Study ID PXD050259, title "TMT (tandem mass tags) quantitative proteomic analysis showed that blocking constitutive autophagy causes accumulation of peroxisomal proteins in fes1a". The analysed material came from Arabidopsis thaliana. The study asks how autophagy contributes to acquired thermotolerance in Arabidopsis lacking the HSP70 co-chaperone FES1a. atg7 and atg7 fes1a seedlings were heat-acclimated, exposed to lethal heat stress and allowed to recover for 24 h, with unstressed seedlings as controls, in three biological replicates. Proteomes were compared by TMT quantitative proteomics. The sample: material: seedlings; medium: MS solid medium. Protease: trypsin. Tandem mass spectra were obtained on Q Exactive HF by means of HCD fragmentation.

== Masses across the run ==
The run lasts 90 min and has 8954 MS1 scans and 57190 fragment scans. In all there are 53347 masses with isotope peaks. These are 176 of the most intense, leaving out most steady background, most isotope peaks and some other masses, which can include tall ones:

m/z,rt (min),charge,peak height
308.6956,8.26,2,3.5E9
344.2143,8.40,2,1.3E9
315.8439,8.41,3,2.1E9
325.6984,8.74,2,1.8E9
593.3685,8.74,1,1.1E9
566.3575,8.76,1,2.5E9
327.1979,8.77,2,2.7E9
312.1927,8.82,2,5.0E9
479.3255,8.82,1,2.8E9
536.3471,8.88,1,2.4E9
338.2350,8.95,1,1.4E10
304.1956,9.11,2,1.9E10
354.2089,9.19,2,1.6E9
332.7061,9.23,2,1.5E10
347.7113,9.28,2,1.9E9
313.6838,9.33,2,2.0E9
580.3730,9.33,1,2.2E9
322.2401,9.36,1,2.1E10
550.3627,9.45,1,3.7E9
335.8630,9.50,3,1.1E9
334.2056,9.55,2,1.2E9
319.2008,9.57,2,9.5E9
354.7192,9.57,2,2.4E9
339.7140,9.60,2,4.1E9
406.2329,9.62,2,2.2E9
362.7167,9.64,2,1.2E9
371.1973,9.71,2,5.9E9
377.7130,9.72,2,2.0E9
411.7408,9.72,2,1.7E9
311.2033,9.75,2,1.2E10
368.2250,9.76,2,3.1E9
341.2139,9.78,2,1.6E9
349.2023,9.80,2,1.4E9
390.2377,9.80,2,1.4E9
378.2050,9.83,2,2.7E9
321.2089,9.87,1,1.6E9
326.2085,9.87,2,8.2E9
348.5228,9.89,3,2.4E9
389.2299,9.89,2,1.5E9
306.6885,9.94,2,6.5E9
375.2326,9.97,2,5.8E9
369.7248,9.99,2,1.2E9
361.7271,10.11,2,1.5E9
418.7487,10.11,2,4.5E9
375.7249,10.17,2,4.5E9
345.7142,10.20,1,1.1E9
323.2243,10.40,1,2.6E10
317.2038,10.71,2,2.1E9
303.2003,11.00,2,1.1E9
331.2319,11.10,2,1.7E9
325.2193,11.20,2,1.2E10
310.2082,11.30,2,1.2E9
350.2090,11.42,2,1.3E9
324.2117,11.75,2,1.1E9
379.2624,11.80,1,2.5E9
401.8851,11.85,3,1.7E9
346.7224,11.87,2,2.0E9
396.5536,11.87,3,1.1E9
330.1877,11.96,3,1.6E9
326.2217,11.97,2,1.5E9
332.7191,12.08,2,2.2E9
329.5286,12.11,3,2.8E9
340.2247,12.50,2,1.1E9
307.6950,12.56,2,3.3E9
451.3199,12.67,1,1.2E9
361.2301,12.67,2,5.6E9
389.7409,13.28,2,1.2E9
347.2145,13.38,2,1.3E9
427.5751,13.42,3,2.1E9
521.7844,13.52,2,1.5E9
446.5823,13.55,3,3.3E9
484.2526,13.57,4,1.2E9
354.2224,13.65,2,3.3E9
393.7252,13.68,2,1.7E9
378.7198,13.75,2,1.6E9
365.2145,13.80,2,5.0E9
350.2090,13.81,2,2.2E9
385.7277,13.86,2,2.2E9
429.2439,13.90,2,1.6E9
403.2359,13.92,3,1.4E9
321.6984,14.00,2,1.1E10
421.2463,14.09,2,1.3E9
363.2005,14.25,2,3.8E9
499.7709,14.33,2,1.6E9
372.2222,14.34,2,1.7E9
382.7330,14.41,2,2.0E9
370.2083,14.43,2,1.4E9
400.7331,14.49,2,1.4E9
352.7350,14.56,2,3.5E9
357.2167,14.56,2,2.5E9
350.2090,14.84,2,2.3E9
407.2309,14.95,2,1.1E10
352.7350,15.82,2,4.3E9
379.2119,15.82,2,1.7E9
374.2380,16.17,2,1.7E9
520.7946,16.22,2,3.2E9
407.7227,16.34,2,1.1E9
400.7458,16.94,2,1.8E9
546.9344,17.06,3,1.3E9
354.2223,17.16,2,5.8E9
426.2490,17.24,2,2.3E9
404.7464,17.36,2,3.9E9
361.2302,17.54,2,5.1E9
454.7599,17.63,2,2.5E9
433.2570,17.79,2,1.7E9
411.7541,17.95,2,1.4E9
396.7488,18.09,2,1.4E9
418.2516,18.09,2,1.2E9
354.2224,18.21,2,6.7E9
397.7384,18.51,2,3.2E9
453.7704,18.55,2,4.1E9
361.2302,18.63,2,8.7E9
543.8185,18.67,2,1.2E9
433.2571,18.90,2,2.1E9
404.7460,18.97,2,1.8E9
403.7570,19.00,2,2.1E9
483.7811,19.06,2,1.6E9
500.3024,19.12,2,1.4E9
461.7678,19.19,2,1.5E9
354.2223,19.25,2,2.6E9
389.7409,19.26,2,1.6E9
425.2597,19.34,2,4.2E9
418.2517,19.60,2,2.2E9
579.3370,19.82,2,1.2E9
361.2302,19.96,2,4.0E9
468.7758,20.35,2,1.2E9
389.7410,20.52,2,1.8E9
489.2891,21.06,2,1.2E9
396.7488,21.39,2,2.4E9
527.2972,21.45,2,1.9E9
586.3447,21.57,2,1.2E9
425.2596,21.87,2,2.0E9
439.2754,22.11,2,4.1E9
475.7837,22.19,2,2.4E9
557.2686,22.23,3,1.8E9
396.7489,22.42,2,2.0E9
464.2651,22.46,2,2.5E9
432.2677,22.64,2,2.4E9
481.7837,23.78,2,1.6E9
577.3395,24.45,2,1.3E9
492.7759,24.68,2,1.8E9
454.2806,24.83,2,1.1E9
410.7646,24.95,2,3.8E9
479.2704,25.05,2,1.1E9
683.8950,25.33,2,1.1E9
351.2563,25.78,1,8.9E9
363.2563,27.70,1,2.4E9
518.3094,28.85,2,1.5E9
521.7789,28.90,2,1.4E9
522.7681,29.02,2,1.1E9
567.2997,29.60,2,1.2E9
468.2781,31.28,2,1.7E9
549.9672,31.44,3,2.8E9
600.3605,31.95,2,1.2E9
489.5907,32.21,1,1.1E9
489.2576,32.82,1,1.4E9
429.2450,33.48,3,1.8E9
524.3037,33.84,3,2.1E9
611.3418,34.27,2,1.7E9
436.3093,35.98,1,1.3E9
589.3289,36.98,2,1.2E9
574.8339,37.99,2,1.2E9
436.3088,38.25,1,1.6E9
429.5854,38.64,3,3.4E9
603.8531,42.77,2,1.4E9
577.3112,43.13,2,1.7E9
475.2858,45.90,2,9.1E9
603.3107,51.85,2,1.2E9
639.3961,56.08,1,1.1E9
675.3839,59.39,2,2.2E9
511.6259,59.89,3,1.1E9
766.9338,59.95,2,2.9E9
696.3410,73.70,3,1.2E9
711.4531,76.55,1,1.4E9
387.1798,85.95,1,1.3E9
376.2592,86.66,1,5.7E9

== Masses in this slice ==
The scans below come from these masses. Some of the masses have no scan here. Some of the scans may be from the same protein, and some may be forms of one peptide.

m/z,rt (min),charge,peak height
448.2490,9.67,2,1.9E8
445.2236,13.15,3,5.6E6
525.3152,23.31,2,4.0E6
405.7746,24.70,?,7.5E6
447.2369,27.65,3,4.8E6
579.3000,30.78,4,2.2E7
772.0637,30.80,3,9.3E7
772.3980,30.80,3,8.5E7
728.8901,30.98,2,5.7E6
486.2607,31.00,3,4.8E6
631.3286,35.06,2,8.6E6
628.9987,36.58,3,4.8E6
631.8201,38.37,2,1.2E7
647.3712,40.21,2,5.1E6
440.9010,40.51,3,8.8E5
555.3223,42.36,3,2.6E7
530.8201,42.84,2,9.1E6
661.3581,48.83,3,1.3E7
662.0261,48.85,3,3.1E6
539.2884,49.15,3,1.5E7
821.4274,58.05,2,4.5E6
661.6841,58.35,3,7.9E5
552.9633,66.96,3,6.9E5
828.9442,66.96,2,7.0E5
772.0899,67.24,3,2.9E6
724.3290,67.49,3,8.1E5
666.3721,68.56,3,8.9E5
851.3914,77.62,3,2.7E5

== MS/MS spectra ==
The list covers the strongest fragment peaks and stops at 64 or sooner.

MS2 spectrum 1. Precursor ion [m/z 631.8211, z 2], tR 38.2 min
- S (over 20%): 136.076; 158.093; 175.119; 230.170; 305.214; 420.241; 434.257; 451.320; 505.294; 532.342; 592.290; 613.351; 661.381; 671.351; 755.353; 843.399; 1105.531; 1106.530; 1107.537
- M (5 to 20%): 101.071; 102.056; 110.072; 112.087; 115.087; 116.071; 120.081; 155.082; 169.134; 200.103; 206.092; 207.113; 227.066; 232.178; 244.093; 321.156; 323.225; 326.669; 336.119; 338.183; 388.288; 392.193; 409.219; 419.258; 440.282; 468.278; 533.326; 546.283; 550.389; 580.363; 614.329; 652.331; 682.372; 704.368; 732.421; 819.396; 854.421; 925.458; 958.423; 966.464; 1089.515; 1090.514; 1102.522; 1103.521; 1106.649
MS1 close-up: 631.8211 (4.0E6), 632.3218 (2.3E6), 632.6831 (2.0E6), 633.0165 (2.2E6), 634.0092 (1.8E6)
Assigned peaks: 112.09 imm. R-NH3; 136.08 imm. Y; 158.09 y1-NH3; 175.12 y1; 305.21 whole tag; 321.16 y2-NH3; 336.12 GDY internal; 338.18 y2; 392.19 y3-NH3; 409.22 y3; 420.24 b1; 592.29 b3; 671.35 y5; 755.35 b4; 843.40 y7; 854.42 b5; 925.46 b6
Top hit: [TMTpro]-N[Deamidated]GDYVAYR [firm]
From: Phosphoribosylformylglycinamidine cyclo-ligase, chloroplastic (PUR5, Q05728)

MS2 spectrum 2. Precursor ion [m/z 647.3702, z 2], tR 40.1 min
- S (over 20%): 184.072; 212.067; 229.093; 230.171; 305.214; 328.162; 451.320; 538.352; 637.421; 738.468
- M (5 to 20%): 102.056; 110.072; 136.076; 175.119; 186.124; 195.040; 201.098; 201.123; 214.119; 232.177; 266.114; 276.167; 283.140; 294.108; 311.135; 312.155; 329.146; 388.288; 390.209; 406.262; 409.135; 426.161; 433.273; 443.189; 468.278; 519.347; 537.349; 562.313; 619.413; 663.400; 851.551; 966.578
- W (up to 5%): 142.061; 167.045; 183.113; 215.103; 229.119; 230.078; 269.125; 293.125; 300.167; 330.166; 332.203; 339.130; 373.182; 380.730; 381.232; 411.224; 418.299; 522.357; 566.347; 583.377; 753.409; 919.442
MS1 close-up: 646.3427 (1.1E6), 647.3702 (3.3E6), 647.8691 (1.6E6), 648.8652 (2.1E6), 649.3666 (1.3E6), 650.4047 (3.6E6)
Assigned peaks: 183.11 TV-H2O internal; 186.12 NV-CO internal; 201.10 a2; 201.12 TV internal; 212.07 b2-NH3; 214.12 NV internal; 215.10 VD internal; 229.09 b2; 229.12 DL internal; 300.17 a3; 305.21 whole tag; 311.14 b3-NH3; 312.16 DLT-H2O internal; 328.16 b3; 329.15 NVD internal; 330.17 DLT internal; 426.16 b4-NH3; 443.19 b4; 451.32 y1; 538.35 y2; 619.41 y3-H2O; 637.42 y3; 738.47 y4; 851.55 y5; 966.58 y6
Top hit: NNVDLTVSK[TMTpro] [firm]
From: beta-galactosidase (AT9943_LOCUS13609, A0A7G2EWN3)

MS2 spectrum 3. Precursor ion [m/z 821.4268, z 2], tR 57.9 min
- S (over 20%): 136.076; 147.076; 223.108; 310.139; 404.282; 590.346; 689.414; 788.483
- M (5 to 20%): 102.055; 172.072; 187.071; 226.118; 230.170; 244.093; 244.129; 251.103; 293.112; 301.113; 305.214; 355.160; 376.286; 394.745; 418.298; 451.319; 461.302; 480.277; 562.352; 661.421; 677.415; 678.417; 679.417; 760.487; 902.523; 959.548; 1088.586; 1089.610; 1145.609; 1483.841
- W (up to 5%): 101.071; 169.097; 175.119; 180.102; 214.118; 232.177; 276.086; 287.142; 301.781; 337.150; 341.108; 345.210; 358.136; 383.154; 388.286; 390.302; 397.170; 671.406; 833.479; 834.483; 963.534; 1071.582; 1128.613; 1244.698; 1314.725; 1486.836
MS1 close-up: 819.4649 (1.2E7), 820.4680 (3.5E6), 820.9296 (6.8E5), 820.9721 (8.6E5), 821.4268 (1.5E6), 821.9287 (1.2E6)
Assigned peaks: 101.07 imm. Q; 102.06 imm. E; 136.08 imm. Y; 147.08 y1; 172.07 NG internal; 187.07 GE internal; 214.12 VN internal; 223.11 SY-CO internal; 226.12 GVS-H2O internal; 244.09 GEG internal; 244.13 GVS internal; 251.10 SY internal; 293.11 y2-NH3; 301.11 NGE internal; 305.21 whole tag; 310.14 y2; 358.14 NGEG internal; 376.29 a1; 397.17 y3; 404.28 b1; 461.30 b2; 562.35 a3; 590.35 b3; 661.42 a4; 671.41 b4-H2O; 689.41 b4; 760.49 a5; 788.48 b5; 902.52 b6; 959.55 b7; 1088.59 b8; 1145.61 b9
Top hit: [TMTpro]-VGEVVNGEGVSYQ via the M+1 peak [firm]
From: Phosphoribosylformylglycinamidine cyclo-ligase, chloroplastic (PUR5, Q05728)

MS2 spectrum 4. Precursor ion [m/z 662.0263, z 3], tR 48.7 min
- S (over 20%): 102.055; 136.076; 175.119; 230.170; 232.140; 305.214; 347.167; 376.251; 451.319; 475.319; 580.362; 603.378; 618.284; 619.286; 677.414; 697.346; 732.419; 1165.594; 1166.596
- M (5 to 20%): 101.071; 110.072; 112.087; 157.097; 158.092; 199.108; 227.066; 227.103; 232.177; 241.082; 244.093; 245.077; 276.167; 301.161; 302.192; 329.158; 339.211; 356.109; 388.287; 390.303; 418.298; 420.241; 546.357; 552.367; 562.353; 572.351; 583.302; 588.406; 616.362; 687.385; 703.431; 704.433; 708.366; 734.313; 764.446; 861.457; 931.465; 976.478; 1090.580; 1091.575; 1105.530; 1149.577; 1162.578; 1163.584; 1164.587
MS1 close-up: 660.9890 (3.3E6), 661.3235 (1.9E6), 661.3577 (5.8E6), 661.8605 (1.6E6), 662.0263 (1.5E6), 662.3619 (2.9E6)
Assigned peaks: 101.07 imm. Q; 102.06 imm. E; 305.21 whole tag; 339.21 y3(2+); 376.25 b1; 451.32 y1; 475.32 b2; 562.35 y2-H2O; 580.36 y2; 603.38 b3; 677.41 y3; 732.42 b4; 764.45 y4; 861.46 b5; 1105.53 b7
Top hit: [TMTpro]-AVQEEDELSPEK[TMTpro] via the M+2 peak [firm]
From: 26S proteasome non-ATPase regulatory subunit 14 homolog (RPN11, Q9LT08)

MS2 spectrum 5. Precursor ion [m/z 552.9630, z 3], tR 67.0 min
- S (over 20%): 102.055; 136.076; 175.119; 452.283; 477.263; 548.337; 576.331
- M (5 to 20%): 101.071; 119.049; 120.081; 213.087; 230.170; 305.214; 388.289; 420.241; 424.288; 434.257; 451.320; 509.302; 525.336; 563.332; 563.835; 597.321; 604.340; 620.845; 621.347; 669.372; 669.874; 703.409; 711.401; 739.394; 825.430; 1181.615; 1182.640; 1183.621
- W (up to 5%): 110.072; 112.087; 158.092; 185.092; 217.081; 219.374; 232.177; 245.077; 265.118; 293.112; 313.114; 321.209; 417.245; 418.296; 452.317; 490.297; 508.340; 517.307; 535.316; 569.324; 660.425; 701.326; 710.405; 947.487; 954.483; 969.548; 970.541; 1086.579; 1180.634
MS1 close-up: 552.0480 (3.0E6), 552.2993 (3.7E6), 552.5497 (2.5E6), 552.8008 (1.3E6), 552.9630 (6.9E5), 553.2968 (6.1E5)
Assigned peaks: 101.07 imm. Q; 102.06 imm. E; 112.09 imm. R-NH3; 136.08 imm. Y; 158.09 y1-NH3; 175.12 y1; 305.21 whole tag; 434.26 b1; 517.31 y4; 569.32 a2; 597.32 b2; 604.34 y5; 703.41 y6; 710.41 b3; 825.43 b4; 947.49 y8; 954.48 b5
Top hit: [TMTpro]-EYIDEVSTQLR [firm]
From: Triacylglycerol lipase SDP1L (SDP1L, Q9M1I6) (or a close relative)

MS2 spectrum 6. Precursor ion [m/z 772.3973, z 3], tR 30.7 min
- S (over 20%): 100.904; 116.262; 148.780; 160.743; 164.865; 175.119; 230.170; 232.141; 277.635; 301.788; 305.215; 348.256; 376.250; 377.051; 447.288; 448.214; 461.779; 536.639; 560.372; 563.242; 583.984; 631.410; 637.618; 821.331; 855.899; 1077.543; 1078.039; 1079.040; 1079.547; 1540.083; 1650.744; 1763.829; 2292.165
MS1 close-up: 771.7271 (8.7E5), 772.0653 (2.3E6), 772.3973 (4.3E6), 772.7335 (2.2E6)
Assigned peaks: 175.12 y1; 232.14 y2; 305.22 whole tag; 348.26 a1; 376.25 b1; 447.29 b2; 448.21 y4; 560.37 b3; 563.24 y5; 631.41 b4; 821.33 y7
Top hit: [TMTpro]-AALASGGNK[TMTpro]DEEDSEGR via the M+1 peak [firm]
From: Ankyrin repeat domain-containing protein 2A (AKR2A, Q9SAR5) (or a close relative)

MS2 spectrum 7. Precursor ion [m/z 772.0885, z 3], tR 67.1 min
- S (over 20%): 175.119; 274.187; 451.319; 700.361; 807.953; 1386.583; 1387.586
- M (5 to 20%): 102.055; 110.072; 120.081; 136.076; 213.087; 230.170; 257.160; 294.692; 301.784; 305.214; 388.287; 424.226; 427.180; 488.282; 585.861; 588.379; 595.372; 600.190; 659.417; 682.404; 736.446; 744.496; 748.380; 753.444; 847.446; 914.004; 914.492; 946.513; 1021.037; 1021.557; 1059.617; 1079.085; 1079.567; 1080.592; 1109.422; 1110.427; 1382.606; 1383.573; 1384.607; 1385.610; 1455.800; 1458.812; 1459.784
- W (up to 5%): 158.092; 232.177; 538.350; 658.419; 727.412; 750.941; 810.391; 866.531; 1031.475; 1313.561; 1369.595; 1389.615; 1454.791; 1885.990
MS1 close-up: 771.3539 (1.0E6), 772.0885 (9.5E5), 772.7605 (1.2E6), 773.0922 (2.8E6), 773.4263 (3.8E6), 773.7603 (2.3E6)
Assigned peaks: 102.06 imm. E; 158.09 y1-NH3; 175.12 y1; 257.16 y2-NH3; 274.19 y2; 305.21 whole tag; 427.18 DPDV internal; 488.28 y4; 585.86 b8(2+); 658.42 b3-NH3; 700.36 y6; 807.95 b12(2+); 1021.04 b16(2+)
Top hit: [TMTpro]-TIRPGLVELSEDPDVDVR [good]
From: Serine/threonine-protein phosphatase 2A 65 kDa regulatory subunit A beta isoform (PP2AA2, Q38950)

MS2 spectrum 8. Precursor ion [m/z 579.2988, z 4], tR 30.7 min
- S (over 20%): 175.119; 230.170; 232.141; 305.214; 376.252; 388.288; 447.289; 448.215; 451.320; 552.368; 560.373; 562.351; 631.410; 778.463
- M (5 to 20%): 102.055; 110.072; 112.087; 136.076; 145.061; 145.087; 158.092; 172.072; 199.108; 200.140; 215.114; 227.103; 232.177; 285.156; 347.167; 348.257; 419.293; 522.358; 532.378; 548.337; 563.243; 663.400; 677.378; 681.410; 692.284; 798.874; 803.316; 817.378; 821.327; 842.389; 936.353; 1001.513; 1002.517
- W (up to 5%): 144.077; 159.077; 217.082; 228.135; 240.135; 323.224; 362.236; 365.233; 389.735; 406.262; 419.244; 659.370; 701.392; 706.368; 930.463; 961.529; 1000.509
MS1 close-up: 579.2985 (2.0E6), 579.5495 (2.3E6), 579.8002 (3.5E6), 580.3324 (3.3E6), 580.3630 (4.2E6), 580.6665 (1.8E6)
Assigned peaks: 102.06 imm. E; 112.09 imm. R-NH3; 144.08 GN-CO internal; 145.06 SG internal; 158.09 y1-NH3; 159.08 AS internal; 172.07 GN internal; 175.12 y1; 215.11 y2-NH3; 217.08 SE internal; 232.14 y2; 305.21 whole tag; 348.26 a1; 376.25 b1; 419.29 a2; 447.29 b2; 448.22 y4; 532.38 a3; 548.34 K[TMTpro]D internal; 560.37 b3; 563.24 y5; 631.41 b4; 659.37 K[TMTpro]DE-H2O internal; 677.38 K[TMTpro]DE internal; 681.41 b9-NH3(2+); 692.28 y6; 798.87 y12(2+); 803.32 y7-H2O; 821.33 y7; 842.39 y13(2+); 936.35 y8
Top hit: [TMTpro]-AALASGGNK[TMTpro]DEEDSEGR [firm]
From: Ankyrin repeat domain-containing protein 2A (AKR2A, Q9SAR5) (or a close relative)

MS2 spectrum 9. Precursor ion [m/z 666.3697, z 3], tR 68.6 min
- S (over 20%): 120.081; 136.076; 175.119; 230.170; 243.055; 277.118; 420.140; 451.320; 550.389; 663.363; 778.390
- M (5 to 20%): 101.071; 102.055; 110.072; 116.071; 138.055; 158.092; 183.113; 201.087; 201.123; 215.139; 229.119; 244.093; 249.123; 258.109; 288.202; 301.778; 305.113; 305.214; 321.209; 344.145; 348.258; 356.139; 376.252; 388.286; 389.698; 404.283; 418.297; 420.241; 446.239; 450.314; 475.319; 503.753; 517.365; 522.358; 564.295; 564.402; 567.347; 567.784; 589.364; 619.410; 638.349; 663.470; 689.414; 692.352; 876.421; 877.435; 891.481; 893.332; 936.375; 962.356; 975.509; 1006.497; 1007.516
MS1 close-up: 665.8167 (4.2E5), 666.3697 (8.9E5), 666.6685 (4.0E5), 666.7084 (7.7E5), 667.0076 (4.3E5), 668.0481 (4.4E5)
Assigned peaks: 102.06 imm. E; 244.09 DAG internal; 258.11 GAE internal; 305.21 whole tag; 344.15 DID internal; 420.24 b1; 451.32 y1; 550.39 y2; 564.30 b3; 663.36 b4; 663.47 y3; 778.39 b5; 891.48 b6; 1006.50 b7
Top hit: [TMTpro]-DSGVDIDAGAELVK[TMTpro] [good]
From: Phosphoribosylformylglycinamidine cyclo-ligase, chloroplastic (PUR5, Q05728)

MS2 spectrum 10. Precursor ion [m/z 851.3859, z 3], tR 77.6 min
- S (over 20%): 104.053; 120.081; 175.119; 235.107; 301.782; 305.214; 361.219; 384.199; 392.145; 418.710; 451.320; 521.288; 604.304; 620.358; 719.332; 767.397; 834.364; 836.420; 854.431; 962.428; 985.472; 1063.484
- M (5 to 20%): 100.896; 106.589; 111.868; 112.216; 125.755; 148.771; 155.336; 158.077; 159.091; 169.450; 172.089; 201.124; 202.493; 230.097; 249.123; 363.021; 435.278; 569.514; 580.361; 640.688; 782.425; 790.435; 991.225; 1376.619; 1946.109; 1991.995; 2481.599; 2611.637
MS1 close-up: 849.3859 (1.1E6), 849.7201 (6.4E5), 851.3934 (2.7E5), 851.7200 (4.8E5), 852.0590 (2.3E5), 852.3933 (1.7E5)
Assigned peaks: 104.05 imm. M; 120.08 imm. F; 175.12 y1; 305.21 whole tag; 361.22 y3; 392.15 FED internal; 521.29 b2; 604.30 y5; 620.36 b3; 719.33 y6; 767.40 b4; 790.44 b5-CH4SO; 834.36 y7; 836.42 b5-H2O; 854.43 b5; 962.43 y8; 985.47 b6; 1063.48 y9; 1376.62 b9
Top hit: [TMTpro]-TDVM[Oxidation]SMFEDLTQDDQDSVR [firm]
From: Serine/threonine-protein phosphatase 2A 65 kDa regulatory subunit A beta isoform (PP2AA2, Q38950)

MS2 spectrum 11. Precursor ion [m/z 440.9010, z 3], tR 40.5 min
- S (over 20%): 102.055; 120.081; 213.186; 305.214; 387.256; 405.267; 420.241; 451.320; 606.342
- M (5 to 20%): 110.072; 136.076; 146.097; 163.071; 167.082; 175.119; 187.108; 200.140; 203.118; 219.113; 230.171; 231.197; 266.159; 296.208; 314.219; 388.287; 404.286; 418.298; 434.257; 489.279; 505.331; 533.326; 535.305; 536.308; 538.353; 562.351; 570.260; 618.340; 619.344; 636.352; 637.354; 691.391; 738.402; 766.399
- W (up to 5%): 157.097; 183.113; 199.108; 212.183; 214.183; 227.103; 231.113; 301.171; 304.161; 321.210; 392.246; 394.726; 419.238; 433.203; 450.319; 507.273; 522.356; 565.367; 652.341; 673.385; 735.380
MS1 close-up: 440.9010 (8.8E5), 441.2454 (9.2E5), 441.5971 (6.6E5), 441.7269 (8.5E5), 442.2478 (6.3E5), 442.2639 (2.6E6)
Assigned peaks: 102.06 imm. E; 110.07 imm. H; 120.08 imm. F; 175.12 y1; 304.16 y2; 305.21 whole tag; 418.30 b1; 433.20 y3; 565.37 b2; 570.26 y4
Top hit: [TMTpro]-LFADHEER [good]
From: SWI/SNF complex subunit SWI3C (SWI3C, Q9XI07)

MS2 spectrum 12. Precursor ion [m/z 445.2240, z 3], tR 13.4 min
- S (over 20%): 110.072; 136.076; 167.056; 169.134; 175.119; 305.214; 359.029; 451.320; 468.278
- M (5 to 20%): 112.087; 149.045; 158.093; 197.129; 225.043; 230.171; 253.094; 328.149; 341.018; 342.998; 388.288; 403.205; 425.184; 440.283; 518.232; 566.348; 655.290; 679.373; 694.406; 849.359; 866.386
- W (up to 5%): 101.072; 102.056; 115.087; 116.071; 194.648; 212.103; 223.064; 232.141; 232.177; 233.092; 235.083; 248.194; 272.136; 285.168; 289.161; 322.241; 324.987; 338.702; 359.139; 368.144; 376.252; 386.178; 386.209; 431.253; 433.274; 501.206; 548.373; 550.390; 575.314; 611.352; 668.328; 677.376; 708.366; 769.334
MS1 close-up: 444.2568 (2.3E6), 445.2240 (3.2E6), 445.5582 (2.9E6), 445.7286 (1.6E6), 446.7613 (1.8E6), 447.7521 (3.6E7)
Assigned peaks: 110.07 imm. H; 112.09 imm. R-NH3; 136.08 imm. Y; 158.09 y1-NH3; 175.12 y1; 212.10 PN internal; 253.09 HD internal; 272.14 y2-NH3; 289.16 y2; 305.21 whole tag; 328.15 y5(2+); 386.18 y3-NH3; 403.21 y3; 425.18 y7-NH3(2+); 440.28 a1; 468.28 b1; 501.21 y4-NH3; 518.23 y4; 655.29 y5; 679.37 b3; 769.33 y6; 849.36 y7-NH3; 866.39 y7
Top hit: [TMTpro]-YPNHDNNR [firm]
From: Fe(3+)-Zn(2+) purple acid phosphatase 12 (PAP12, Q38924)

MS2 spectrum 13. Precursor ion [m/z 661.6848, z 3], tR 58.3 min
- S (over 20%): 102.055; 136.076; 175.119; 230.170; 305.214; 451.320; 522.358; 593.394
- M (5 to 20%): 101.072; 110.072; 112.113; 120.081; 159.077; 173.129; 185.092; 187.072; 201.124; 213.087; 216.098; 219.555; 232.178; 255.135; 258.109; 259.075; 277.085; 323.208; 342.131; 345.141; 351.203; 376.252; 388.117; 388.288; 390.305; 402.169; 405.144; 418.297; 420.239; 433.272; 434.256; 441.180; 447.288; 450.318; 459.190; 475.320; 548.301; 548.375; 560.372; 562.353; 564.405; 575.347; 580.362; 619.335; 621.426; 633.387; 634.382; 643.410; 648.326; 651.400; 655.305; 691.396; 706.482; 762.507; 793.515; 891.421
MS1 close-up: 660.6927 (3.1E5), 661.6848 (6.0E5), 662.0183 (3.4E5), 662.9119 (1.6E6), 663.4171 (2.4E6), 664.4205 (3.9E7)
Assigned peaks: 101.07 imm. Q; 102.06 imm. E; 216.10 b2; 305.21 whole tag; 345.14 b3; 405.14 QEM[Oxidation] internal; 451.32 y1; 522.36 y2; 593.39 y3; 655.31 b6-H2O; 706.48 y4; 793.52 y5
Top hit: TNEQTVQEM[Oxidation]LSLAAK[TMTpro] [firm]
From: 26S proteasome non-ATPase regulatory subunit 14 homolog (RPN11, Q9LT08)

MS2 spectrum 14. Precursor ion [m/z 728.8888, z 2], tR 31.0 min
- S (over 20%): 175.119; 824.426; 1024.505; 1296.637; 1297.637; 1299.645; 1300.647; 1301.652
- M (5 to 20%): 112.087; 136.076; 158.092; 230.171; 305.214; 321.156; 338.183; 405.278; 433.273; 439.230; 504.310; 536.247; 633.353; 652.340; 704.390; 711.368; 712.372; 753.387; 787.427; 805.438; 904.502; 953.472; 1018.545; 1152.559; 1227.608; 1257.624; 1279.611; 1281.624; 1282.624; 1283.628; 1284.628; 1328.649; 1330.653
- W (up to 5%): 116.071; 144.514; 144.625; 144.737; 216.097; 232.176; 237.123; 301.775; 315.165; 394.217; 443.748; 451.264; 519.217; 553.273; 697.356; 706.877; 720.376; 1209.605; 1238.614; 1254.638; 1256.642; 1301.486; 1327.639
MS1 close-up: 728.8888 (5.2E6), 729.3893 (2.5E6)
Assigned peaks: 112.09 imm. R-NH3; 136.08 imm. Y; 158.09 y1-NH3; 175.12 y1; 305.21 whole tag; 315.17 TVN internal; 321.16 y2-NH3; 338.18 y2; 405.28 a1; 433.27 b1; 439.23 y3; 504.31 b2; 536.25 y4-NH3; 553.27 y4; 633.35 b3; 652.34 y5; 704.39 b4; 720.38 precursor-NH3(2+); 753.39 y6; 787.43 b5-H2O; 805.44 b5; 824.43 y7; 904.50 b6; 953.47 y8; 1018.55 b7; 1024.51 y9
Top hit: [TMTpro]-QAEATVNTYR [firm]
From: Fe(3+)-Zn(2+) purple acid phosphatase 12 (PAP12, Q38924)

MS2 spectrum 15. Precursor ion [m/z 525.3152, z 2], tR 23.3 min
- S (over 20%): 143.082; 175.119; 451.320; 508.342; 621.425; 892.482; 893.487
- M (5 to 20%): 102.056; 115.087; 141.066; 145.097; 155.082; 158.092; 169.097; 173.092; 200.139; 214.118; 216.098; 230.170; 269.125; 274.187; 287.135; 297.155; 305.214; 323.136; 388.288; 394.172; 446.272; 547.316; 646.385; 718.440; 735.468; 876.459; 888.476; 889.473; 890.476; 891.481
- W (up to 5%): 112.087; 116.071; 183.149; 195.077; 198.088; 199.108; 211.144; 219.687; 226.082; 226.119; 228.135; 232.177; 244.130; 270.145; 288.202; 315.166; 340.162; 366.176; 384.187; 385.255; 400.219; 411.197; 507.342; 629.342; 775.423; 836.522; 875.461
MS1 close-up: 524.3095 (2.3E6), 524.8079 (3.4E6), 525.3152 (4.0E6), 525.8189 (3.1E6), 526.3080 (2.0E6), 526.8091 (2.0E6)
Assigned peaks: 115.09 a2; 143.08 b2; 145.10 AT-CO internal; 155.08 AT-H2O internal; 173.09 AT internal; 198.09 TN-H2O internal; 200.14 NL-CO internal; 214.12 b3; 216.10 TN internal; 226.12 AAT-H2O internal; 228.14 NL internal; 244.13 AAT internal; 269.13 ATN-H2O internal; 287.14 ATN internal; 297.16 b4-H2O; 305.21 whole tag; 315.17 b4; 400.22 ATNL internal; 411.20 b5-H2O; 451.32 y1; 508.34 y2; 621.43 y3; 718.44 y4-NH3; 735.47 y4; 836.52 y5
Top hit: AAATNLGK[TMTpro] [firm]
From: Serine/threonine-protein phosphatase 2A 65 kDa regulatory subunit A beta isoform (PP2AA2, Q38950) (or a close relative)

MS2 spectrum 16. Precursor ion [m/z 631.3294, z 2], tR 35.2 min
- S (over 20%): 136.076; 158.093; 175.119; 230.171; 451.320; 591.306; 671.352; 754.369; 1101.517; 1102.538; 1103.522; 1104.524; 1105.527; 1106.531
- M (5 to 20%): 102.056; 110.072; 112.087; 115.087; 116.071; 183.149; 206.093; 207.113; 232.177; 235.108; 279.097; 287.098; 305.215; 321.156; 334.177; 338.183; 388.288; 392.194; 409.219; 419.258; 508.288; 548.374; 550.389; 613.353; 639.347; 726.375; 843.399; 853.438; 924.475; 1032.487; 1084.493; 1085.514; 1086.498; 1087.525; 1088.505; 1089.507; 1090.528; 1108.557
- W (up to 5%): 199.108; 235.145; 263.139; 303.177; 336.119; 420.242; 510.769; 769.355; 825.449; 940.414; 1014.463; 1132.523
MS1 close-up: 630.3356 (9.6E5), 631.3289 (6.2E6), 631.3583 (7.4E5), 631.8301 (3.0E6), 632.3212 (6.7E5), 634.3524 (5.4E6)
Against scan 1, this peptide measures about 0.98 Da lighter. The peaks in common include scan 1's y1, y2, y3, y5 and y7. Shifted by that mass: that scan's b1 to 419.26, b3 to 591.31, b4 to 754.37, b5 to 853.44, b6 to 924.48.
Assigned peaks: 112.09 imm. R-NH3; 136.08 imm. Y; 158.09 y1-NH3; 175.12 y1; 207.11 AY-CO internal; 235.11 AY internal; 235.15 YV-CO internal; 263.14 YV internal; 279.10 DY internal; 305.22 whole tag; 321.16 y2-NH3; 334.18 YVA internal; 336.12 GDY internal; 338.18 y2; 392.19 y3-NH3; 409.22 y3; 419.26 b1; 508.29 y4; 591.31 b3; 671.35 y5; 726.38 a4; 754.37 b4; 769.36 y6-NH3; 825.45 a5; 843.40 y7; 853.44 b5; 924.48 b6
Top hit: [TMTpro]-NGDYVAYR [firm]
From: Phosphoribosylformylglycinamidine cyclo-ligase, chloroplastic (PUR5, Q05728)

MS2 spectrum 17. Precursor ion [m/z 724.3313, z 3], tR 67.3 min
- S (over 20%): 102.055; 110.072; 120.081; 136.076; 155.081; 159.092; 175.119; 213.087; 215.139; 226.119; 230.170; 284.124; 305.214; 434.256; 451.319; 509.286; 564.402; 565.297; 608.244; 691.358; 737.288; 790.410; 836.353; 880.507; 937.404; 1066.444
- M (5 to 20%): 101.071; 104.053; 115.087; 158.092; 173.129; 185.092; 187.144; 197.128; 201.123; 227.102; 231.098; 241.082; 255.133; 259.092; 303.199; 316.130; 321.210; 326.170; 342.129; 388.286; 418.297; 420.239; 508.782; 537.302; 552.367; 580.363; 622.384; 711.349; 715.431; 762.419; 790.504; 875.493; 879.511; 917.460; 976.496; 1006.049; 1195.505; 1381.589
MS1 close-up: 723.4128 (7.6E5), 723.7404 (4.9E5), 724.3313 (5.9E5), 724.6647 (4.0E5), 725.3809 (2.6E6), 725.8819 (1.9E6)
Assigned peaks: 101.07 imm. Q; 102.06 imm. E; 104.05 imm. M; 158.09 y1-NH3; 159.09 imm. W; 173.13 TV-CO internal; 175.12 y1; 201.12 TV internal; 213.09 ET-H2O internal; 226.12 PQ internal; 231.10 ET internal; 241.08 EE-H2O internal; 259.09 EE internal; 305.21 whole tag; 316.13 WE internal; 434.26 b1; 537.30 a2; 565.30 b2; 608.24 y5; 737.29 y6; 762.42 a4; 790.41 b4; 836.35 y7; 937.40 y8; 976.50 b5; 1066.44 y9
Top hit: [TMTpro]-EMPQWEETVEGC[Carbamidomethyl]TDR [firm]
From: Phosphoglycerate mutase family protein (At3g60440, F4JBU0)

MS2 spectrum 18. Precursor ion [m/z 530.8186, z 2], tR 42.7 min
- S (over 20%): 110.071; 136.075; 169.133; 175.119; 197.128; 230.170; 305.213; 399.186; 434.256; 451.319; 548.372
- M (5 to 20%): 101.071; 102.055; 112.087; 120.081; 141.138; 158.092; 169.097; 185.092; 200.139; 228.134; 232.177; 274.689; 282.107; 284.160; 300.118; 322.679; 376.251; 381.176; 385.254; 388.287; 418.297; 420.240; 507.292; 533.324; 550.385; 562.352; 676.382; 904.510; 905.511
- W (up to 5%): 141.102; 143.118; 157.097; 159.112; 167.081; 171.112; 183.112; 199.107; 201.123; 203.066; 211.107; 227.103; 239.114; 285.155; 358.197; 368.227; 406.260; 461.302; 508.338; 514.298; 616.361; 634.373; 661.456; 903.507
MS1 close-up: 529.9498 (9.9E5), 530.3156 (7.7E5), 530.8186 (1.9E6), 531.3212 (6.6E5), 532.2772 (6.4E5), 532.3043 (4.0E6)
Assigned peaks: none made
Top hit: none found

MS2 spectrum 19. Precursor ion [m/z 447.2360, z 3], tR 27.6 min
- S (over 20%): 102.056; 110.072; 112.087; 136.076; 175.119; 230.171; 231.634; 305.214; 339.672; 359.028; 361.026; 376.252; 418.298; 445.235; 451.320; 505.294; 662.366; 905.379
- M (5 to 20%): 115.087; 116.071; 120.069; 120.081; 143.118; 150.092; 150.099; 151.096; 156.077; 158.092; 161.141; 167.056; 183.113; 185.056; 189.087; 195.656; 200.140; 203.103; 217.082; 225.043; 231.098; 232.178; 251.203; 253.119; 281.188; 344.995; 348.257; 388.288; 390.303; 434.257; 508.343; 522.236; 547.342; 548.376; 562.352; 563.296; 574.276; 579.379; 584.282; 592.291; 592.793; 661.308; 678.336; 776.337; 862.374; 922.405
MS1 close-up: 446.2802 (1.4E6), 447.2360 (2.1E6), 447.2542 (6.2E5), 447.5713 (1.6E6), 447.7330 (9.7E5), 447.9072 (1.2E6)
Assigned peaks: 102.06 imm. E; 112.09 imm. R-NH3; 158.09 y1-NH3; 175.12 y1; 231.63 y3(2+); 305.21 whole tag; 339.67 y5(2+); 390.30 a1; 418.30 b1; 445.24 y3-NH3; 547.34 b2; 574.28 y4-NH3; 661.31 y5-NH3; 662.37 b3; 678.34 y5; 776.34 y6-NH3; 905.38 y7-NH3; 922.41 y7
Top hit: [TMTpro]-IEDSEMRR [fair]
From: Phosphoribosylformylglycinamidine cyclo-ligase, chloroplastic (PUR5, Q05728), if the peptide is right

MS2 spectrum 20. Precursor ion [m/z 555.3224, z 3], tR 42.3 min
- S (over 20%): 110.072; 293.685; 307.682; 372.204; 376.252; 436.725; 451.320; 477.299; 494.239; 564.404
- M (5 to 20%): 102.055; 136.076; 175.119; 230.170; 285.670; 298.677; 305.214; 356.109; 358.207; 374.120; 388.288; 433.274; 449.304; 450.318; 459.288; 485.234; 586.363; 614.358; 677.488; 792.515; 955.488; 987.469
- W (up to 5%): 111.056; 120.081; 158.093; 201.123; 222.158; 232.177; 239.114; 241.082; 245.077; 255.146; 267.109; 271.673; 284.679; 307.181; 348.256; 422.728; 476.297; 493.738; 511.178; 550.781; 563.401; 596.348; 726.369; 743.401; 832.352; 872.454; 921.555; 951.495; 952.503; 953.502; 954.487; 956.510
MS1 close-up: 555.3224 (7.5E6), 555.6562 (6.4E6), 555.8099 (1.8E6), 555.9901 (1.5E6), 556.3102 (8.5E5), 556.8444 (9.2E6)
Assigned peaks: 102.06 imm. E; 110.07 imm. H; 239.11 TH internal; 245.08 ED internal; 267.11 HE internal; 298.68 b3-H2O(2+); 305.21 whole tag; 307.68 b3(2+); 348.26 a1; 356.11 EED-H2O internal; 372.20 b4(2+); 374.12 EED internal; 376.25 b1; 436.73 b5(2+); 449.30 a2; 451.32 y1; 459.29 b2-H2O; 477.30 b2; 485.23 b6-H2O(2+); 494.24 b6(2+); 511.18 HEED internal; 550.78 b7(2+); 564.40 y2; 586.36 a3; 596.35 b3-H2O; 614.36 b3; 677.49 y3; 743.40 b4; 792.52 y4; 921.56 y5; 987.47 b6
Top hit: [TMTpro]-ATHEEDLIK[TMTpro] [firm]
From: beta-galactosidase (AT9943_LOCUS13609, A0A7G2EWN3)

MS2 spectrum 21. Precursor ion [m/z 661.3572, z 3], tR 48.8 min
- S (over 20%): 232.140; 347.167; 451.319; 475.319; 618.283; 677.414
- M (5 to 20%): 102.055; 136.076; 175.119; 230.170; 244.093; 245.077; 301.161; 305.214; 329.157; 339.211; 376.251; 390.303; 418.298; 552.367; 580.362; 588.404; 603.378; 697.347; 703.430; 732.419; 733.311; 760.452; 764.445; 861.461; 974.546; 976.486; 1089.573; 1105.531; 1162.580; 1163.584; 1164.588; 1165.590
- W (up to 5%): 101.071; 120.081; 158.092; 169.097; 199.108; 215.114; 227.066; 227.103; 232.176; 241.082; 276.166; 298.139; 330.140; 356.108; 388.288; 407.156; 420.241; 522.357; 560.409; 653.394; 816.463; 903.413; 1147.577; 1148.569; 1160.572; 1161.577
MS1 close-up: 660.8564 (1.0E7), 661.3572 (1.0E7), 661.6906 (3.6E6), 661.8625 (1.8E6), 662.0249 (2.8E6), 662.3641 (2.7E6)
Assigned peaks: 101.07 imm. Q; 102.06 imm. E; 305.21 whole tag; 339.21 y3(2+); 376.25 b1; 451.32 y1; 475.32 b2; 580.36 y2; 603.38 b3; 677.41 y3; 732.42 b4; 764.45 y4; 861.46 b5; 976.49 b6; 1105.53 b7
Top hit: [TMTpro]-AVQEEDELSPEK[TMTpro] [firm]
From: 26S proteasome non-ATPase regulatory subunit 14 homolog (RPN11, Q9LT08)

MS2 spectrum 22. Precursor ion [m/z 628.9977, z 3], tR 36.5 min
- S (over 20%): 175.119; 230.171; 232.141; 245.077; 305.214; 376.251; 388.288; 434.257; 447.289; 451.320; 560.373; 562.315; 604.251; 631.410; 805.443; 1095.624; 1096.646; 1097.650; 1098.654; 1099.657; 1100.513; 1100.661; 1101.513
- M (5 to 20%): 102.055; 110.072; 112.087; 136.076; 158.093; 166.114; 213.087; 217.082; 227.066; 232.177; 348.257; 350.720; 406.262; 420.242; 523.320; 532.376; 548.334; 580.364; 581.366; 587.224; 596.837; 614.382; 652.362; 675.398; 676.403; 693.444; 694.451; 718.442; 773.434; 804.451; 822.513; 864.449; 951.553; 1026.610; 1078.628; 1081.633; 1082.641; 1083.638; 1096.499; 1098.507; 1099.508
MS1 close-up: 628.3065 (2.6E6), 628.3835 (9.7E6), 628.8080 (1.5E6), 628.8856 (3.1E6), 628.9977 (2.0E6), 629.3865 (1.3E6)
Relative to scan 8, this peptide measures about 429.19 Da lighter. The peaks in common include scan 8's b1, b2, b3 and b4.
Assigned peaks: 102.06 imm. E; 245.08 y2-H2O; 305.21 whole tag; 348.26 a1; 376.25 b1; 447.29 b2; 532.38 a3; 560.37 b3; 631.41 b4; 718.44 b5
Top hit: [TMTpro]-AALASGGNK[TMTpro]DEED [tentative]
From: Ankyrin repeat domain-containing protein 2A (AKR2A, Q9SAR5) (or a close relative), if the peptide is right

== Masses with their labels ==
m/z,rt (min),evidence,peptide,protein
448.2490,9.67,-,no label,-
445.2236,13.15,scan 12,[TMTpro]-YPNHDNNR,PAP12
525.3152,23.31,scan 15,AAATNLGK[TMTpro],PP2AA2 (or a close relative)
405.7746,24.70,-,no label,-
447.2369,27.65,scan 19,[TMTpro]-IEDSEMRR (uncertain),"PUR5, if the peptide is right"
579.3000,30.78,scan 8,[TMTpro]-AALASGGNK[TMTpro]DEEDSEGR,AKR2A (or a close relative)
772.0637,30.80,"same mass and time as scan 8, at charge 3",[TMTpro]-AALASGGNK[TMTpro]DEEDSEGR,AKR2A (or a close relative)
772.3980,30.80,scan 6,[TMTpro]-AALASGGNK[TMTpro]DEEDSEGR via the M+1 peak,AKR2A (or a close relative)
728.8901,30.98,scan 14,[TMTpro]-QAEATVNTYR,PAP12
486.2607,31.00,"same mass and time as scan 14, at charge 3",[TMTpro]-QAEATVNTYR,PAP12
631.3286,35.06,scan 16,[TMTpro]-NGDYVAYR,PUR5
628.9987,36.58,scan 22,[TMTpro]-AALASGGNK[TMTpro]DEED (uncertain),"AKR2A (or a close relative), if the peptide is right"
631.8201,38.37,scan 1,[TMTpro]-N[Deamidated]GDYVAYR,PUR5
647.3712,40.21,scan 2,NNVDLTVSK[TMTpro],beta-galactosidase (A0A7G2EWN3)
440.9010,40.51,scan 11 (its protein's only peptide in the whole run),[TMTpro]-LFADHEER,SWI3C (rests on one peptide)
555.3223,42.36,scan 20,[TMTpro]-ATHEEDLIK[TMTpro],beta-galactosidase (A0A7G2EWN3)
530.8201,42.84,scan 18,no label,-
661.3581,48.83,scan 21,[TMTpro]-AVQEEDELSPEK[TMTpro],RPN11
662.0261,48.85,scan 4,[TMTpro]-AVQEEDELSPEK[TMTpro] via the M+2 peak,RPN11
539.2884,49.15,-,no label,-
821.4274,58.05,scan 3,[TMTpro]-VGEVVNGEGVSYQ via the M+1 peak,PUR5
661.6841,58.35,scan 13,TNEQTVQEM[Oxidation]LSLAAK[TMTpro],RPN11
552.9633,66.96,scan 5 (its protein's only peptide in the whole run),[TMTpro]-EYIDEVSTQLR,SDP1L (or a close relative) (rests on one peptide)
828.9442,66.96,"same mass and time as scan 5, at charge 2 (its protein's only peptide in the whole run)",[TMTpro]-EYIDEVSTQLR,SDP1L (or a close relative) (rests on one peptide)
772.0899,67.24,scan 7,[TMTpro]-TIRPGLVELSEDPDVDVR,PP2AA2
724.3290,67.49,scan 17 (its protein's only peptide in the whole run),[TMTpro]-EMPQWEETVEGC[Carbamidomethyl]TDR,Phosphoglycerate mutase family protein (F4JBU0) (rests on one peptide)
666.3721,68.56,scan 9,[TMTpro]-DSGVDIDAGAELVK[TMTpro],PUR5
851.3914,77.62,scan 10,[TMTpro]-TDVM[Oxidation]SMFEDLTQDDQDSVR,PP2AA2

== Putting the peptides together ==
- Scans 1, 3, 9 and 16: 3 peptides of Phosphoribosylformylglycinamidine cyclo-ligase, chloroplastic (PUR5, Q05728). These scans cover residues 70-83 and 369-389 of its 389 residues. Scan 19 may belong here too.
- Scans 2 and 20: 2 peptides of beta-galactosidase (AT9943_LOCUS13609, A0A7G2EWN3). These scans cover residues 89-97 and 1074-1082 of its 1361 residues.
- Scans 4, 13 and 21: 2 peptides of 26S proteasome non-ATPase regulatory subunit 14 homolog (RPN11, Q9LT08). These scans cover residues 239-253 and 257-268 of its 308 residues.
- Scans 7, 10 and 15: 3 peptides of Serine/threonine-protein phosphatase 2A 65 kDa regulatory subunit A beta isoform (PP2AA2, Q38950). These scans cover residues 182-189, 201-219 and 553-570 of its 587 residues. 1 of the peptides could also come from a close relative.
- Scans 12 and 14: 2 peptides of Fe(3+)-Zn(2+) purple acid phosphatase 12 (PAP12, Q38924). These scans cover residues 102-111 and 204-211 of its 469 residues.